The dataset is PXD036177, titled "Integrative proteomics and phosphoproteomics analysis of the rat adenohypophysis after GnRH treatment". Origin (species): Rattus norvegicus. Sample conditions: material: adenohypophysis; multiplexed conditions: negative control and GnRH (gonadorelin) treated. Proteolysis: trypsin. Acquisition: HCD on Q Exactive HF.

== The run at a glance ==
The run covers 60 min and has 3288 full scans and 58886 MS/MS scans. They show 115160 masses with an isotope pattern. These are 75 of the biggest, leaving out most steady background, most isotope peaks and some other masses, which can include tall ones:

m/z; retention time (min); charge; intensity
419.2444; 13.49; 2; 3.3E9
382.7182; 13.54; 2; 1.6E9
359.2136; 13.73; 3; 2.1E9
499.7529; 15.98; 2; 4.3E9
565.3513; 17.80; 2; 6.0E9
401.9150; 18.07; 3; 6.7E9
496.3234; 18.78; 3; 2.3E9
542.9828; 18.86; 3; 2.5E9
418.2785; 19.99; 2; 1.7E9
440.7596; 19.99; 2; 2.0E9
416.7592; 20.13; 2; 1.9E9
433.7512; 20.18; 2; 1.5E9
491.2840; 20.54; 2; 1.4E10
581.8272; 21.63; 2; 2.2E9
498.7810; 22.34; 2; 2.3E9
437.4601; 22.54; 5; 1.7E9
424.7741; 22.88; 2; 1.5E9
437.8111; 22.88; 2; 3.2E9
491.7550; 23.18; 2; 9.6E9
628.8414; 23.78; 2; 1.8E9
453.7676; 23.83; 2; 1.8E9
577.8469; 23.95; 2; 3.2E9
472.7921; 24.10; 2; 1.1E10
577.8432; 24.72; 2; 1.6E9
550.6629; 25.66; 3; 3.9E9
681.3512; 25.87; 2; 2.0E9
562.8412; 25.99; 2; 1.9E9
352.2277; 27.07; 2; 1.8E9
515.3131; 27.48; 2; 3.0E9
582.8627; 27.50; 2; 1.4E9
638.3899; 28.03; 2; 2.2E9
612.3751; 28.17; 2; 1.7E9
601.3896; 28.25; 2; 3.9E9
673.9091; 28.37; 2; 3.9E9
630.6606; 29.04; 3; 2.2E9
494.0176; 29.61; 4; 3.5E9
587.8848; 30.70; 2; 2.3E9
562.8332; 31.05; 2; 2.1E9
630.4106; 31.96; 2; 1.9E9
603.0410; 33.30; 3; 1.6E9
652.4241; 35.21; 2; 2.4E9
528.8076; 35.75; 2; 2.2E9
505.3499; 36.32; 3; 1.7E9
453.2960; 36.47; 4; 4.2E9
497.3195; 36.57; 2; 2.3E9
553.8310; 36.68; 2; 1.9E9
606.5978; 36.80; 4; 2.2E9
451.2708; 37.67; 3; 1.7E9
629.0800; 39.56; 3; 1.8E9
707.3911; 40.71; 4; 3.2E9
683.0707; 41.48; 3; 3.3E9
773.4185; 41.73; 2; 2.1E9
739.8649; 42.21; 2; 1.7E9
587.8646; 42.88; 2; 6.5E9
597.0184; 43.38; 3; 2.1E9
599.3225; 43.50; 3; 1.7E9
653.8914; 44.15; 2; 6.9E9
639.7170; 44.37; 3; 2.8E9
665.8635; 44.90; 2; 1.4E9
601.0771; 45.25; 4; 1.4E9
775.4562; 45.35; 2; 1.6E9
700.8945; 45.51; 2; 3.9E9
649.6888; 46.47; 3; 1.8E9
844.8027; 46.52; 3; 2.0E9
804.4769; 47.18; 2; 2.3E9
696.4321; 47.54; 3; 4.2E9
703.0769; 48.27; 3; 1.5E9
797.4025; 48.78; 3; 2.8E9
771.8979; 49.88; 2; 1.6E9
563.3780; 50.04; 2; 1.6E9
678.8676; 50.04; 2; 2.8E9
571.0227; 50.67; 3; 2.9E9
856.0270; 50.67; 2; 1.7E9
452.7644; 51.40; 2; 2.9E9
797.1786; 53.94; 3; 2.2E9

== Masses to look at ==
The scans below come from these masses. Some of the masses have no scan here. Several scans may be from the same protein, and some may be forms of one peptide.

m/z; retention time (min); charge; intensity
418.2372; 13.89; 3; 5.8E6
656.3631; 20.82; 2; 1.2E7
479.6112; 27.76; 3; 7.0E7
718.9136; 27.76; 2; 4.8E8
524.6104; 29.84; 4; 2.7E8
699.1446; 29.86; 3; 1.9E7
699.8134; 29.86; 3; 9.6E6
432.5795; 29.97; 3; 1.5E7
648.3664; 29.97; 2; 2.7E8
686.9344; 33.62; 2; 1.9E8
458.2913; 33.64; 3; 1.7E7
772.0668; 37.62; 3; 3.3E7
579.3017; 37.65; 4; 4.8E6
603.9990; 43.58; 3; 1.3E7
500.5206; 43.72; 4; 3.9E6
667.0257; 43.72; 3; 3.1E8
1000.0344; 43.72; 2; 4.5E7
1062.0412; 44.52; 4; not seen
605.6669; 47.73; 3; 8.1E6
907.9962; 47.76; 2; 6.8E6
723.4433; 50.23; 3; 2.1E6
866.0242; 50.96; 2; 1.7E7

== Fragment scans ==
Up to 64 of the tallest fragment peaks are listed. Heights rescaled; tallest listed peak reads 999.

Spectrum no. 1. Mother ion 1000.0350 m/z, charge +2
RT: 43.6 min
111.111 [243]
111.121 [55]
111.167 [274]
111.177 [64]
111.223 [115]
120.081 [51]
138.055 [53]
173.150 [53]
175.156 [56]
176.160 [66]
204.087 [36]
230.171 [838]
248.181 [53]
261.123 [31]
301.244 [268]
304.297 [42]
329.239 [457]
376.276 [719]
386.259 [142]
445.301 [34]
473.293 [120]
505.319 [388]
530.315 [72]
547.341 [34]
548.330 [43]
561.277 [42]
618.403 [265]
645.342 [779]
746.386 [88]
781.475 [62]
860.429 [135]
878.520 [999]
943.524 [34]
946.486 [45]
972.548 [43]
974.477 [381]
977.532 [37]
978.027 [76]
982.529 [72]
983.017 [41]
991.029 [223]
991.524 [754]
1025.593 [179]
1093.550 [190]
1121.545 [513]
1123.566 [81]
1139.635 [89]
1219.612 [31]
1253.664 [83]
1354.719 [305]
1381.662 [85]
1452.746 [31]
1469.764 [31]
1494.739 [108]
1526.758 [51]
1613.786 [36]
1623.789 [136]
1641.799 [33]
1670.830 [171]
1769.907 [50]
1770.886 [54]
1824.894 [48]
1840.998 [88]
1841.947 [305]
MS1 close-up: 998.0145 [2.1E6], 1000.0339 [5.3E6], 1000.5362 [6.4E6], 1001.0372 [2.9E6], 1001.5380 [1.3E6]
Best candidate: [TMT6plex]-VGSGDTNNFPYLEK[TMT6plex]
How sure: 99%
Lower-ranked matches: none
Source protein: N-acetylneuraminate-9-phosphate synthase (Nans, A0A8I6GKW3)
Fragment assignments: y1 (376.28), y2 (505.32), y3 (618.40), y4 (781.48), y5 (878.52), y6 (1025.59), y7 (1139.64), y8 (1253.66), y9 (1354.72), y10 (1469.76), y11 (1526.76), y12 (1613.79), y13 (1670.83), b1 (329.24), b2 (386.26), b3 (473.29), b4 (530.32), b5 (645.34), b6 (746.39), b7 (860.43), b8 (974.48), b9 (1121.55), b11 (1381.66), b12 (1494.74), b13 (1623.79), y10-NH3 (1452.75), a1 (301.24), a3 (445.30), a8 (946.49), a9 (1093.55), precursor-H2O++ (991.03), precursor-NH3++ (991.52), int(PY) (261.12), imm F (120.08), cleaved tag (230.17)

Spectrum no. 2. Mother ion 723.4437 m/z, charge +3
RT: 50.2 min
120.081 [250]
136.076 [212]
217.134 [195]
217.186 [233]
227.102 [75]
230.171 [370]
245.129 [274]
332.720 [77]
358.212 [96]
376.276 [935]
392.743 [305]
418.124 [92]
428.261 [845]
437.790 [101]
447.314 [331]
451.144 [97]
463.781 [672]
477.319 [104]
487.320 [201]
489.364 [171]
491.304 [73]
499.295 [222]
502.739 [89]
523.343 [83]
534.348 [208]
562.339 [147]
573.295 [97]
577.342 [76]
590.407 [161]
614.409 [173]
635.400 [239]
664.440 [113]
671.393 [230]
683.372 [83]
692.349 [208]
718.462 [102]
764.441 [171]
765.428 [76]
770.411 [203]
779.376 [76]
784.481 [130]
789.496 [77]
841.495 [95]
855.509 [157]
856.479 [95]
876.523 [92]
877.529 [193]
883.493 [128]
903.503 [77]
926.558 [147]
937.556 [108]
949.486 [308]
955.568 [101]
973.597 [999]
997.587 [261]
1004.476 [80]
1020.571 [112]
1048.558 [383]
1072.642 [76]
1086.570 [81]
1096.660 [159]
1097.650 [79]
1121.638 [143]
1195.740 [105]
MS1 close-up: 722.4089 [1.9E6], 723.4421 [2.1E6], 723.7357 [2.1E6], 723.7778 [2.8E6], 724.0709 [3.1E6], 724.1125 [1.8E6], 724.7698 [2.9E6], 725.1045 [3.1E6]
Best candidate: [TMT6plex]-ELQALAAAVVPSAQTLK[TMT6plex]
How sure: 99%
Lower-ranked matches: none
Source protein: cGMP-specific 3',5'-cyclic phosphodiesterase (Pde5a, O54735)
Fragment assignments: y1 (376.28), y2 (489.36), y3 (590.41), y4 (718.46), y5 (789.50), y6 (876.52), y7 (973.60), y8 (1072.64), b4 (671.39), b5 (784.48), b6 (855.51), b7 (926.56), b8 (997.59), b9 (1096.66), b10 (1195.74), y7-H2O (955.57), cleaved tag (230.17)
Another precursor seems to contribute: [TMT6plex]-EFADSLGVPFLETSAK[TMT6plex], 3+, precursor 723.74. Ions: y2 (447.31), y3 (534.35), b4 (692.35), y5 (764.44), b5 (779.38), b7 (949.49), b8 (1048.56), y8 (1121.64)

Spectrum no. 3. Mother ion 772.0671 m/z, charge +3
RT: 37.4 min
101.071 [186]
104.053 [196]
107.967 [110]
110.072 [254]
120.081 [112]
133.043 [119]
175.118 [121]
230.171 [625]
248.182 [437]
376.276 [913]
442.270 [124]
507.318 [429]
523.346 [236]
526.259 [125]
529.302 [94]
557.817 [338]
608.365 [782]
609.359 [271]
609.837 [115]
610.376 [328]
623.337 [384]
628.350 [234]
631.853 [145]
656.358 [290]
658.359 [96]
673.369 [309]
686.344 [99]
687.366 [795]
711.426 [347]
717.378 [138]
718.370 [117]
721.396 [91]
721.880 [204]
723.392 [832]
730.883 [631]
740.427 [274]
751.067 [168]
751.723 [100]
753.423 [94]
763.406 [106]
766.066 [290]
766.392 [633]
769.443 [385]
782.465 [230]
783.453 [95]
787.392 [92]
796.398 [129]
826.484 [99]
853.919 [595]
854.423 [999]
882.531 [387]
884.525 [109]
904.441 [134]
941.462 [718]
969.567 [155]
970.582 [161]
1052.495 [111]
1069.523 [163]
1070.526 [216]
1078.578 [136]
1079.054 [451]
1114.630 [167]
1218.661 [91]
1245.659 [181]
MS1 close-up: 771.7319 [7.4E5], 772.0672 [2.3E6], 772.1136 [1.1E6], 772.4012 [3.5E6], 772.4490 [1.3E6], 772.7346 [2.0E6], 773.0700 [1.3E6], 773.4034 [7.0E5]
Best candidate: [TMT6plex]-GRPMVISSGMQSMDTMK[TMT6plex]
How sure: 99%
Lower-ranked matches: none
Source protein: N-acetylneuraminate-9-phosphate synthase (Nans, A0A8I6GKW3)
Fragment assignments: y1 (376.28), y2 (507.32), y3 (608.37), y4 (723.39), y6 (941.46), y7 (1069.52), b6++ (442.27), b8++ (529.30), b9 (1114.63), b9++ (557.82), b10 (1245.66), b10++ (623.34), b11++ (687.37), b12++ (730.88), b13++ (796.40), b14++ (853.92), b15++ (904.44), y7-NH3 (1052.50), y7-H2O++ (526.26), b5-NH3 (753.42), b12-H2O++ (721.88), b13-H2O++ (787.39), precursor-H2O+++ (766.07), precursor-NH3+++ (766.39), imm Q (101.07), imm M (104.05), cleaved tag (230.17), b14++ M+1 (854.42), y7 M+1 (1070.53)

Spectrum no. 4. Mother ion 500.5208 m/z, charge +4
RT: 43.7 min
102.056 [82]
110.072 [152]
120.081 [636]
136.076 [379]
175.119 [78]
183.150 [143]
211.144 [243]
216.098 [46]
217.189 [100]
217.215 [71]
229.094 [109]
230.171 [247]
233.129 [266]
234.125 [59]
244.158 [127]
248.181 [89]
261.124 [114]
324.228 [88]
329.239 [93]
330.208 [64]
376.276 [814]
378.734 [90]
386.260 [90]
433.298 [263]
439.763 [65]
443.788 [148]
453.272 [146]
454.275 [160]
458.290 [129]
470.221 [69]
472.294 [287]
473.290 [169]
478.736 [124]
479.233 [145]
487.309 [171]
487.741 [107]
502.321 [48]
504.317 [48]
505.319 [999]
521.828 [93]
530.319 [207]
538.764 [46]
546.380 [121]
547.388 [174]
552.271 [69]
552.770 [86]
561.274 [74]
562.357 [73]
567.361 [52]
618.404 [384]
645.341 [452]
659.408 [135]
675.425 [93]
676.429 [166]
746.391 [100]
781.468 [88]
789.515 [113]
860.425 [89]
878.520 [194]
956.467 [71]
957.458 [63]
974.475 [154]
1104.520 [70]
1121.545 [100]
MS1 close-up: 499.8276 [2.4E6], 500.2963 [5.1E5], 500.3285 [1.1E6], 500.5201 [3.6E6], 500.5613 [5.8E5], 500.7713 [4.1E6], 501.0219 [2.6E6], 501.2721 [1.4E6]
The same neutral mass as scan 1, in a different charge state and at about the same time. Shared peaks include scan 1's b7, b8, b9, y1, y2, y3, y4 and y5.
Best candidate: [TMT6plex]-VGSGDTNNFPYLEK[TMT6plex]
How sure: 99%
Lower-ranked matches: none
Source protein: N-acetylneuraminate-9-phosphate synthase (Nans, A0A8I6GKW3)
Fragment assignments: y1 (376.28), y2 (505.32), y3 (618.40), y4 (781.47), y5 (878.52), y5++ (439.76), b1 (329.24), b2 (386.26), b3 (473.29), b4 (530.32), b5 (645.34), b6 (746.39), b7 (860.43), b8 (974.48), b9 (1121.55), y2-H2O (487.31), y2-H2O++ (244.16), b8-H2O (956.47), b8-NH3 (957.46), b9-NH3 (1104.52), a4 (502.32), int(TN) (216.10), int(NN) (229.09), int(PY-CO) (233.13), int(PY) (261.12), imm E (102.06), imm F (120.08), imm Y (136.08), cleaved tag (230.17)

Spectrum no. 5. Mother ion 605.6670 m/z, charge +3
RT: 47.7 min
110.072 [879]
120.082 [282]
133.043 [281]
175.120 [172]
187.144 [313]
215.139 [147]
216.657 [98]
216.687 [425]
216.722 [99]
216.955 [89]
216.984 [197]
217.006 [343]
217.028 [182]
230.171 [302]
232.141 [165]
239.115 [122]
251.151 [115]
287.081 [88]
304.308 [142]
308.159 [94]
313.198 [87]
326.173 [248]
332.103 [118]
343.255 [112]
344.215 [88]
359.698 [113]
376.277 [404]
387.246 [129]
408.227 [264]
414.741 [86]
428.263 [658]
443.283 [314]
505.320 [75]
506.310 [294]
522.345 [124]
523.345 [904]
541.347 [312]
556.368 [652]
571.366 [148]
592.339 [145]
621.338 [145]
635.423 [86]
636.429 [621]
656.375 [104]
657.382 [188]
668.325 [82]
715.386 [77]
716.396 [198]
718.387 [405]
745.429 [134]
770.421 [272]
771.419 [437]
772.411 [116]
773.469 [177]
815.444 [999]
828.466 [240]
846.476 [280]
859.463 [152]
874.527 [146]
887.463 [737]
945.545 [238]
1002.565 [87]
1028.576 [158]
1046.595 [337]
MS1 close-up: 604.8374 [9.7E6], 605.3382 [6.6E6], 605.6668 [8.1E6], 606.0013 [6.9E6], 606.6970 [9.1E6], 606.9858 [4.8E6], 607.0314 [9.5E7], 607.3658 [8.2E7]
Best candidate: [TMT6plex]-NVLC[Carbamidomethyl]GNIPPDLFAR
How sure: 99%
Lower-ranked matches: none
Source protein: Transcription elongation factor A protein 1 (Tcea1, Q4KLL0)
Fragment assignments: y1 (175.12), y4 (506.31), y5 (621.34), y6 (718.39), y6++ (359.70), y7 (815.44), y7++ (408.23), b1 (344.22), b2 (443.28), b3 (556.37), b4 (716.40), b6 (887.46), a6 (859.46), int(PDL) (326.17), int(C[Carbamidomethyl]GN) (332.10), imm F (120.08), imm C(cam) (133.04), cleaved tag (230.17)

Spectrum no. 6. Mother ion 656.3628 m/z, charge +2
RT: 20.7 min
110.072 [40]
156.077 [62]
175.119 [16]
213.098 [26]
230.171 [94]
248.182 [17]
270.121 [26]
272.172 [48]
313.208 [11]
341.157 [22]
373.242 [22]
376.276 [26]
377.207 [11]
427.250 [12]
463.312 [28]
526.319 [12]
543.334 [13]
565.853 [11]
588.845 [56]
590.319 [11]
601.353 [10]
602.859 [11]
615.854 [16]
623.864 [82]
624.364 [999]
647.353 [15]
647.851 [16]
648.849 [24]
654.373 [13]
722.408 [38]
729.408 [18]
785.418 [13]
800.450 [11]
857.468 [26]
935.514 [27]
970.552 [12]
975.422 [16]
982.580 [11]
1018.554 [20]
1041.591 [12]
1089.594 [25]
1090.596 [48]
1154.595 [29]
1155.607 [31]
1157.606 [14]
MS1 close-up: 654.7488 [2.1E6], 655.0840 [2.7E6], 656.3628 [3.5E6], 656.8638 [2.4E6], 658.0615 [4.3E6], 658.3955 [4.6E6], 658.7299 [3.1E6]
Best candidate: [TMT6plex]-M[Oxidation]NVC[Carbamidomethyl]VSK[TMT6plex]
How sure: 90%
Lower-ranked matches: none
Source protein: Heterogeneous nuclear ribonucleoprotein L (Hnrnpl, F1LQ48)
Fragment assignments: y1 (376.28), y2 (463.31), y4 (722.41), y6 (935.51), b1 (377.21), b3 (590.32), b2-CH4SO (427.25), b3-CH4SO (526.32), b5-CH4SO (785.42), precursor-CH4SO++ (624.36), precursor-H2O++ (647.35), precursor-NH3++ (647.85), cleaved tag (230.17)

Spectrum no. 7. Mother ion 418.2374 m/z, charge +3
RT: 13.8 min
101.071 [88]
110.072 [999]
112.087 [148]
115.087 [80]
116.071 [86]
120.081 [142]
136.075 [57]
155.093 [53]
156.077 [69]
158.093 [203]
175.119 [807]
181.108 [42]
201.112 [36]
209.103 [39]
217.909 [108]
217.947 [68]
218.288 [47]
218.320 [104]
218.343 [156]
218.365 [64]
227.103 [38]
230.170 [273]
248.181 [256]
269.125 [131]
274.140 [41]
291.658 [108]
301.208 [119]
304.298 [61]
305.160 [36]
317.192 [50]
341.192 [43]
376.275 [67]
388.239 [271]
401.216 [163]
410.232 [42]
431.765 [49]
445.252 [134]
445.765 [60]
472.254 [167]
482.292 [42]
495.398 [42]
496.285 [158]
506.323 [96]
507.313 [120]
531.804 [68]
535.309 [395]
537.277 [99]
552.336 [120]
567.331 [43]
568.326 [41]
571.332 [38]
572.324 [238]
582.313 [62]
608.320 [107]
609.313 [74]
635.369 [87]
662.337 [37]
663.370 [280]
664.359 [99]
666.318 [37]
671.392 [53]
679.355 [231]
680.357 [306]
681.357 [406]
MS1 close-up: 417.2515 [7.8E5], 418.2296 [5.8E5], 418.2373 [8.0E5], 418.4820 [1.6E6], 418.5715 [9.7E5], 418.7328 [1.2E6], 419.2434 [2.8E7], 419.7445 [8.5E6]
Best candidate: [TMT6plex]-LNDVHQAAR
How sure: 50%
Lower-ranked matches: none
Source protein: Endoplasmic reticulum protein SC65 (P3h4, Q64375), if the peptide is right
Fragment assignments: y1 (175.12), y3 (317.19), y4 (445.25), y5 (582.31), y5++ (291.66), y6++ (341.19), b3 (572.32), b4 (671.39), y1-NH3 (158.09), y6-NH3 (664.36), imm Q (101.07), imm H (110.07), imm R-NH3 (112.09), cleaved tag (230.17)

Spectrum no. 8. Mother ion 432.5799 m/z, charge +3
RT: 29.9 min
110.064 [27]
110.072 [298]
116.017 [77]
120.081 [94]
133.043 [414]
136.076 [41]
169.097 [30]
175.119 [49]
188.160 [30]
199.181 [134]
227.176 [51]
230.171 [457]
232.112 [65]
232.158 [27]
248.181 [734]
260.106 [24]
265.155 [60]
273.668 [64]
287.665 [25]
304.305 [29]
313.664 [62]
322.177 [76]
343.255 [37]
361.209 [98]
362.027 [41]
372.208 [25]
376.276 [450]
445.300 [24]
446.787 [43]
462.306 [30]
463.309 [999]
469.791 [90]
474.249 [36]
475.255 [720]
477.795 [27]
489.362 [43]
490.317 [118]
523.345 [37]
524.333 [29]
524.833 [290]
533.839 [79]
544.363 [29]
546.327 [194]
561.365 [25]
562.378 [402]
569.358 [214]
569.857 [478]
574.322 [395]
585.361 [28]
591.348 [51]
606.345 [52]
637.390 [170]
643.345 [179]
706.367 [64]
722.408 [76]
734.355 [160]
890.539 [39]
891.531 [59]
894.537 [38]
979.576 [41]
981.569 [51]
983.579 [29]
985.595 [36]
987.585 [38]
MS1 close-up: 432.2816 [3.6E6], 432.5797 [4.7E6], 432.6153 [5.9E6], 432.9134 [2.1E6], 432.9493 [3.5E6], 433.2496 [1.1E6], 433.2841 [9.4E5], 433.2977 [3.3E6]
Compared with scan 6, this peptide measures about 15.99 Da lighter. Shared peaks include scan 6's y1, y2 and y4. Moved by the same mass: that scan's b1 to 361.21, b3 to 574.32.
Best candidate: [TMT6plex]-MNVC[Carbamidomethyl]VSK[TMT6plex]
How sure: 99%
Lower-ranked matches: none
Source protein: Heterogeneous nuclear ribonucleoprotein L (Hnrnpl, F1LQ48)
Fragment assignments: y1 (376.28), y2 (463.31), y2++ (232.16), y3 (562.38), y4 (722.41), b1 (361.21), b2 (475.26), b3 (574.32), b4 (734.36), y2-H2O (445.30), y3-H2O (544.36), a3 (546.33), int(VC[Carbamidomethyl]-CO) (232.11), int(VC[Carbamidomethyl]) (260.11), imm C(cam) (133.04), cleaved tag (230.17)

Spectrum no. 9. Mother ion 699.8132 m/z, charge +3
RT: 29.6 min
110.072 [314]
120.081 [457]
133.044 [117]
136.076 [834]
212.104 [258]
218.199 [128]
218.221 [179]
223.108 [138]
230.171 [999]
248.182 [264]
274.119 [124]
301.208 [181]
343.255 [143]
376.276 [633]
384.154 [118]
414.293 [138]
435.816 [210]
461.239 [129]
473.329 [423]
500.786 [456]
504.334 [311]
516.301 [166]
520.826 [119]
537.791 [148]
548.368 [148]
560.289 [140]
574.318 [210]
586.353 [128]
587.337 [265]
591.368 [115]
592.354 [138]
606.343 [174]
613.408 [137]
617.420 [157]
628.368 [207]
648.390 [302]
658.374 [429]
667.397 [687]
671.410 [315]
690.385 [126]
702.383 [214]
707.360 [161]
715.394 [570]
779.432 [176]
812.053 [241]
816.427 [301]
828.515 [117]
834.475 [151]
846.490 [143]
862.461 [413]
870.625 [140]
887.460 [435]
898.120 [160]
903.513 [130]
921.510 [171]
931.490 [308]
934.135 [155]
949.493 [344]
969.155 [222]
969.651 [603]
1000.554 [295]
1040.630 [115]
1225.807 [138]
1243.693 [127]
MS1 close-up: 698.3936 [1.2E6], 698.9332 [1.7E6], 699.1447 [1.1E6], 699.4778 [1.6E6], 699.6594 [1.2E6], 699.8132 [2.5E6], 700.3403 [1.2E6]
Best candidate: [TMT6plex]-ALVK[TMT6plex]PQAVK[TMT6plex]PK[TMT6plex] as its M+2 isotope
How sure: 99%
Lower-ranked matches: none
Source protein: Large ribosomal subunit protein eL29 (Rpl29, P25886)
Fragment assignments: y1 (376.28), y2 (473.33), y7 (1225.81), y7++ (613.41), y10++ (898.12), b1 (301.21), b2 (414.29), b4 (870.63), b4++ (435.82), b6++ (548.37), b9++ (812.05), cleaved tag (230.17)

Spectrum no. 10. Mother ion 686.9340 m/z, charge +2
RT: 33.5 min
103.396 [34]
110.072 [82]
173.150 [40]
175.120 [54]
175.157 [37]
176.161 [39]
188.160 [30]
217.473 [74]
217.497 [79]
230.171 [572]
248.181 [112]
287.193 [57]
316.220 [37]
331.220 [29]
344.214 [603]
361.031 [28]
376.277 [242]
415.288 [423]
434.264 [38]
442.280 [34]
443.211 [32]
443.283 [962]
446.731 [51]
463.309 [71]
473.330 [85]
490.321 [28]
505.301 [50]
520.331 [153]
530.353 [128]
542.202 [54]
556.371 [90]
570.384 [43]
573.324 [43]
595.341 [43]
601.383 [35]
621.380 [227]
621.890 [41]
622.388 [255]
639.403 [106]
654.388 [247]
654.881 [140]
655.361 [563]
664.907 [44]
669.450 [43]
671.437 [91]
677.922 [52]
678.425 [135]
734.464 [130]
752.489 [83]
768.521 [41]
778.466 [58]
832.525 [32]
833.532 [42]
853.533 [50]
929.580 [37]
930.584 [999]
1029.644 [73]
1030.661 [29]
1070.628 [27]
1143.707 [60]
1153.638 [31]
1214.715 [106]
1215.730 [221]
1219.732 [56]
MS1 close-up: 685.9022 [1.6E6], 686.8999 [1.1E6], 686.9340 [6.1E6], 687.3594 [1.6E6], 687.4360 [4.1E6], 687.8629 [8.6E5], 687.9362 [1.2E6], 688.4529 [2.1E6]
Best candidate: [TMT6plex]-NVPVITGSK[TMT6plex]
How sure: 99%
Lower-ranked matches: none
Source protein: Prohibitin 1 (Phb1, P67779)
Fragment assignments: y1 (376.28), y2 (463.31), y3 (520.33), y4 (621.38), y5 (734.46), y6 (833.53), y7 (930.58), y8 (1029.64), b1 (344.21), b2 (443.28), b4 (639.40), b5 (752.49), b6 (853.53), a1 (316.22), a2 (415.29), precursor-H2O++ (677.92), precursor-NH3++ (678.43), cleaved tag (230.17)

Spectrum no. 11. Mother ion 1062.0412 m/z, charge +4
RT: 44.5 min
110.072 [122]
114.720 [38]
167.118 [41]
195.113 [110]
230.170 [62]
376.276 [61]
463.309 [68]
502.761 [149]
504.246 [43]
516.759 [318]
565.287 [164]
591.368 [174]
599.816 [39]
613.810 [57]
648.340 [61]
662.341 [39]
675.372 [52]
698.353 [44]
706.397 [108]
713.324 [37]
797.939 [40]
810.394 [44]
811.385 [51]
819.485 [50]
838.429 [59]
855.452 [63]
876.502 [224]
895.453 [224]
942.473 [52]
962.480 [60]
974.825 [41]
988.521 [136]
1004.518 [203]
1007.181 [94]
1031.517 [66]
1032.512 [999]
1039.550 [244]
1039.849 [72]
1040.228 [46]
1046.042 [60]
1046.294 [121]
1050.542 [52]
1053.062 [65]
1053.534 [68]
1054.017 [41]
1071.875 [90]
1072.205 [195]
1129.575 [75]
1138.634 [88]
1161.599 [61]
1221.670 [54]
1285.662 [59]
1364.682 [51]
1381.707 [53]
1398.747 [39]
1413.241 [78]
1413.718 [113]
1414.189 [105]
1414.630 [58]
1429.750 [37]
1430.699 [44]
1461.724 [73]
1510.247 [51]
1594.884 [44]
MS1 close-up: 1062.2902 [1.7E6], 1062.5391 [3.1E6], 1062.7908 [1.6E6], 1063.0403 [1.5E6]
Best candidate: [TMT6plex]-YGPQYGHPPPPPPPPDYGPHADSPVLM[Oxidation]VYGLDQSK[TMT6plex]
How sure: 99%
Lower-ranked matches: none
Source protein: Heterogeneous nuclear ribonucleoprotein L (Hnrnpl, F1LQ48)
Fragment assignments: y1 (376.28), y2 (463.31), y3 (591.37), y4 (706.40), y5 (819.49), y6 (876.50), y7 (1039.55), y8 (1138.63), y9 (1285.66), y10 (1398.75), y12 (1594.88), y12++ (797.94), y19++ (1161.60), y23++ (1364.68), y24+++ (942.47), y25++ (1461.72), y25+++ (974.83), y26++ (1510.25), y26+++ (1007.18), y28+++ (1071.88), b4 (675.37), b5 (838.43), b6 (895.45), b7 (1032.51), b7++ (516.76), b8 (1129.58), b8++ (565.29), b9++ (613.81), b10++ (662.34), b16++ (962.48), y9-CH4SO (1221.67), y10-NH3 (1381.71), a7 (1004.52), precursor-CH4SO++++ (1046.04), int(PP-CO) (167.12), int(PP) (195.11), int(PPPPD) (504.25), imm H (110.07), cleaved tag (230.17), precursor-CH4SO++++ M+1 (1046.29), y28+++ M+1 (1072.21)

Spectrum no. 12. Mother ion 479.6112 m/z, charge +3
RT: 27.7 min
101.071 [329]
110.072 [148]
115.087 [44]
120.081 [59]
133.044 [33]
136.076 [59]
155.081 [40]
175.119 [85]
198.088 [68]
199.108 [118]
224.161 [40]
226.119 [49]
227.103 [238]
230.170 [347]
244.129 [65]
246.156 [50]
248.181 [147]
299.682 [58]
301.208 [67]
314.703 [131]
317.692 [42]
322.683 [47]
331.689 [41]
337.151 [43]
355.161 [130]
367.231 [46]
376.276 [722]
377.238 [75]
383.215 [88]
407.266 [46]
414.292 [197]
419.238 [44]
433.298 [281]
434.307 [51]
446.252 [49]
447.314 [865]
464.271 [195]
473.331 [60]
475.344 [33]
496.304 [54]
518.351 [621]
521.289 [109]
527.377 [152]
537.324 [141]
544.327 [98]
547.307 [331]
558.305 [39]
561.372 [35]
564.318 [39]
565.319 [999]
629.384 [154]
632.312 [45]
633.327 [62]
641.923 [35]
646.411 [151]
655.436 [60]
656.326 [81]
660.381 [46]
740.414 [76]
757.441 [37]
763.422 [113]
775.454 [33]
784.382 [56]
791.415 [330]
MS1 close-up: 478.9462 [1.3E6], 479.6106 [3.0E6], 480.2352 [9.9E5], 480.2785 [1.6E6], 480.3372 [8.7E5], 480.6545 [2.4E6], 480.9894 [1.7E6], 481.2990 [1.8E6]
Best candidate: [TMT6plex]-FSTPEQAAK[TMT6plex]
How sure: 99%
Lower-ranked matches: none
Source protein: Heterogeneous nuclear ribonucleoprotein L (Hnrnpl, F1LQ48)
Fragment assignments: y1 (376.28), y2 (447.31), y2++ (224.16), y3 (518.35), y4 (646.41), y5 (775.45), b1 (377.24), b2 (464.27), b3 (565.32), b5 (791.42), y4-NH3 (629.38), y5-H2O (757.44), b3-H2O (547.31), a3 (537.32), a5 (763.42), int(TP) (199.11), int(PE) (227.10), int(PEQ-H2O) (337.15), int(PEQ) (355.16), imm Q (101.07), imm F (120.08), cleaved tag (230.17)

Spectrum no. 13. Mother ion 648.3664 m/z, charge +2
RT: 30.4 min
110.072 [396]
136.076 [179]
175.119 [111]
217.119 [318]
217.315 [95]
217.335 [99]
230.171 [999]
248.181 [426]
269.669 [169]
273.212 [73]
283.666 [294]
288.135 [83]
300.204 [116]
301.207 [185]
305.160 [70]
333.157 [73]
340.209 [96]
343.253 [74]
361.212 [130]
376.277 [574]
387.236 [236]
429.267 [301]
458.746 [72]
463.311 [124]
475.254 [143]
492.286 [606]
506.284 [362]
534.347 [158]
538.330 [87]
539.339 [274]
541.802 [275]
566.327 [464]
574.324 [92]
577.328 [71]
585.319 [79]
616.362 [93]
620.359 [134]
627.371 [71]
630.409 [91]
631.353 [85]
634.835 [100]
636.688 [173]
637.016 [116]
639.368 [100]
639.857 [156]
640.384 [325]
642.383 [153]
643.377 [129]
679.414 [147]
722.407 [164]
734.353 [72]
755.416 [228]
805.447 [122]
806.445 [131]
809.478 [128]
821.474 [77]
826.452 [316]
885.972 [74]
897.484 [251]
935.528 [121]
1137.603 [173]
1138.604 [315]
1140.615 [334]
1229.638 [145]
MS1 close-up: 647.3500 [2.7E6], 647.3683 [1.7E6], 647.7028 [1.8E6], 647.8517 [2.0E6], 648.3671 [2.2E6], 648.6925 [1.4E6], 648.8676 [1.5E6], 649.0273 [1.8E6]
Same neutral mass as scan 8, in a different charge state and at about the same time. Shared peaks include scan 8's b1, b2, b3, b4, y1, y2 and y4.
Best candidate: [TMT6plex]-MNVC[Carbamidomethyl]VSK[TMT6plex]
How sure: 90%
Lower-ranked matches: none
Source protein: Heterogeneous nuclear ribonucleoprotein L (Hnrnpl, F1LQ48)
Fragment assignments: y1 (376.28), y2 (463.31), y4 (722.41), y5 (821.47), y6 (935.53), b1 (361.21), b2 (475.25), b3 (574.32), b4 (734.35), precursor-H2O++ (639.37), precursor-NH3++ (639.86), cleaved tag (230.17)

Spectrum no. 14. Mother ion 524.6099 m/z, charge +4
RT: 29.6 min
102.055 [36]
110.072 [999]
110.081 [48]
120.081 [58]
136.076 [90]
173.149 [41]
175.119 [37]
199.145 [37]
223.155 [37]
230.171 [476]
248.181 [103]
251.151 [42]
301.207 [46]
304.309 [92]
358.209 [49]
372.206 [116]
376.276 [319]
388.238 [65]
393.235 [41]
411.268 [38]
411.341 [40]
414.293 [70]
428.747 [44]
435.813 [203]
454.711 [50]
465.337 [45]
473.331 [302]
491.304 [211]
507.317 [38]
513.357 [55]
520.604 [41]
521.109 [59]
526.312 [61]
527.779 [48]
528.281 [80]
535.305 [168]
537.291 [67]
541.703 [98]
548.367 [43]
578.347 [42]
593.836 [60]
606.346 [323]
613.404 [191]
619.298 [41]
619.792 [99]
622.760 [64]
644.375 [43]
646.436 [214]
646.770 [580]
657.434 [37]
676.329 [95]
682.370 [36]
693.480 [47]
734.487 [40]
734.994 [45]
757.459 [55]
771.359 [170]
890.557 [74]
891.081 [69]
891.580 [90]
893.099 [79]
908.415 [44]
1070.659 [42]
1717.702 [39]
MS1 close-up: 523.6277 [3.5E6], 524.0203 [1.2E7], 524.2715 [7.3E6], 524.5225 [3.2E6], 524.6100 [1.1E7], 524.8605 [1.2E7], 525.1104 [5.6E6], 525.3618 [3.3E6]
Best candidate: [TMT6plex]-ALVK[TMT6plex]PQAVK[TMT6plex]PK[TMT6plex]
How sure: 99%
Lower-ranked matches: none
Source protein: Large ribosomal subunit protein eL29 (Rpl29, P25886)
Fragment assignments: y1 (376.28), y2 (473.33), y4++ (465.34), y7++ (613.40), b1 (301.21), b2 (414.29), b3 (513.36), b4++ (435.81), b6++ (548.37), b9+++ (541.70), cleaved tag (230.17)

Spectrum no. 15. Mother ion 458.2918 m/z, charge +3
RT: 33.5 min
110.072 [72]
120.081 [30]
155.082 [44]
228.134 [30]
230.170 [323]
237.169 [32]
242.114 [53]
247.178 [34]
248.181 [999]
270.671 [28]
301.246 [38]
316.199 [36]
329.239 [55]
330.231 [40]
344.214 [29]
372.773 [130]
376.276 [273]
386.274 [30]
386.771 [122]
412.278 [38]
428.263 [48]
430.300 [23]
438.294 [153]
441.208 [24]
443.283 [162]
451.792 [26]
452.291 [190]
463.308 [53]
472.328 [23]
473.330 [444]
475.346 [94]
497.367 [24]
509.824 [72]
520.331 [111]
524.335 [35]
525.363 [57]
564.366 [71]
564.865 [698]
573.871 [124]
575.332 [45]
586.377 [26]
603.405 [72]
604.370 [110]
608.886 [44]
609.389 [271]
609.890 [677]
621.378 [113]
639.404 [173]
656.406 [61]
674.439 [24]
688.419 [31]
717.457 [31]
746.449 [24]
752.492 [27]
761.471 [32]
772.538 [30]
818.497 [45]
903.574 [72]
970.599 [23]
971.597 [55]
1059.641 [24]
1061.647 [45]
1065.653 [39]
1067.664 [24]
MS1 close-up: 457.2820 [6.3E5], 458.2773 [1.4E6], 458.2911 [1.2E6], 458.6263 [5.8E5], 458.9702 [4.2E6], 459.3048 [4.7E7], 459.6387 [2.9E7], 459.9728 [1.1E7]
Same neutral mass as scan 10, at another charge and at about the same time. The peaks in common include that scan's b1, b2, b4, b5, y1, y2, y3 and y4.
Best candidate: [TMT6plex]-NVPVITGSK[TMT6plex]
How sure: 99%
Lower-ranked matches: none
Source protein: Prohibitin 1 (Phb1, P67779)
Fragment assignments: y1 (376.28), y2 (463.31), y3 (520.33), y4 (621.38), b1 (344.21), b2 (443.28), b4 (639.40), b5 (752.49), precursor-H2O+++ (452.29), cleaved tag (230.17)

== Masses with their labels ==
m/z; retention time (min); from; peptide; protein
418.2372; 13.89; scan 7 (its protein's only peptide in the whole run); [TMT6plex]-LNDVHQAAR (only a guess); P3h4, if the peptide is right (rests on one peptide)
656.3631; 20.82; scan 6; [TMT6plex]-M[Oxidation]NVC[Carbamidomethyl]VSK[TMT6plex]; Hnrnpl
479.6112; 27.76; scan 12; [TMT6plex]-FSTPEQAAK[TMT6plex]; Hnrnpl
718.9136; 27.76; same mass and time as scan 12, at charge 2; [TMT6plex]-FSTPEQAAK[TMT6plex]; Hnrnpl
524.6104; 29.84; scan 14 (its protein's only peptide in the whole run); [TMT6plex]-ALVK[TMT6plex]PQAVK[TMT6plex]PK[TMT6plex]; Rpl29 (rests on one peptide)
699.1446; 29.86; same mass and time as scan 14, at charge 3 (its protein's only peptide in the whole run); [TMT6plex]-ALVK[TMT6plex]PQAVK[TMT6plex]PK[TMT6plex]; Rpl29 (rests on one peptide)
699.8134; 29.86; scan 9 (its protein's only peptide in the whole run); [TMT6plex]-ALVK[TMT6plex]PQAVK[TMT6plex]PK[TMT6plex] as its M+2 isotope; Rpl29 (rests on one peptide)
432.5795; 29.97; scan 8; [TMT6plex]-MNVC[Carbamidomethyl]VSK[TMT6plex]; Hnrnpl
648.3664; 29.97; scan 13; [TMT6plex]-MNVC[Carbamidomethyl]VSK[TMT6plex]; Hnrnpl
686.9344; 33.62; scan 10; [TMT6plex]-NVPVITGSK[TMT6plex]; Phb1
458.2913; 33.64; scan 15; [TMT6plex]-NVPVITGSK[TMT6plex]; Phb1
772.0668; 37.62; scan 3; [TMT6plex]-GRPMVISSGMQSMDTMK[TMT6plex]; Nans
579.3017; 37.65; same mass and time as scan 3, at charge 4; [TMT6plex]-GRPMVISSGMQSMDTMK[TMT6plex]; Nans
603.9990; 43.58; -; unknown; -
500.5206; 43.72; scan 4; [TMT6plex]-VGSGDTNNFPYLEK[TMT6plex]; Nans
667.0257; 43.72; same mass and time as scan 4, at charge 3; [TMT6plex]-VGSGDTNNFPYLEK[TMT6plex]; Nans
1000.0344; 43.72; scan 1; [TMT6plex]-VGSGDTNNFPYLEK[TMT6plex]; Nans
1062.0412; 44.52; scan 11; [TMT6plex]-YGPQYGHPPPPPPPPDYGPHADSPVLM[Oxidation]VYGLDQSK[TMT6plex]; Hnrnpl
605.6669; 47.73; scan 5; [TMT6plex]-NVLC[Carbamidomethyl]GNIPPDLFAR; Tcea1
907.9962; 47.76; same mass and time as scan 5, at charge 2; [TMT6plex]-NVLC[Carbamidomethyl]GNIPPDLFAR; Tcea1
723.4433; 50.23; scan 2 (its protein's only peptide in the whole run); [TMT6plex]-ELQALAAAVVPSAQTLK[TMT6plex]; Pde5a (rests on one peptide)
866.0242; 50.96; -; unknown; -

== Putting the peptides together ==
- Scans 1, 3 and 4: 2 peptides of N-acetylneuraminate-9-phosphate synthase (Nans, A0A8I6GKW3). These scans cover residues 132-145 and 150-166 of its 363 residues.
- Scans 6, 8, 11, 12 and 13: 3 peptides of Heterogeneous nuclear ribonucleoprotein L (Hnrnpl, F1LQ48). These scans cover residues 393-427, 483-489 and 519-527 of its 623 residues.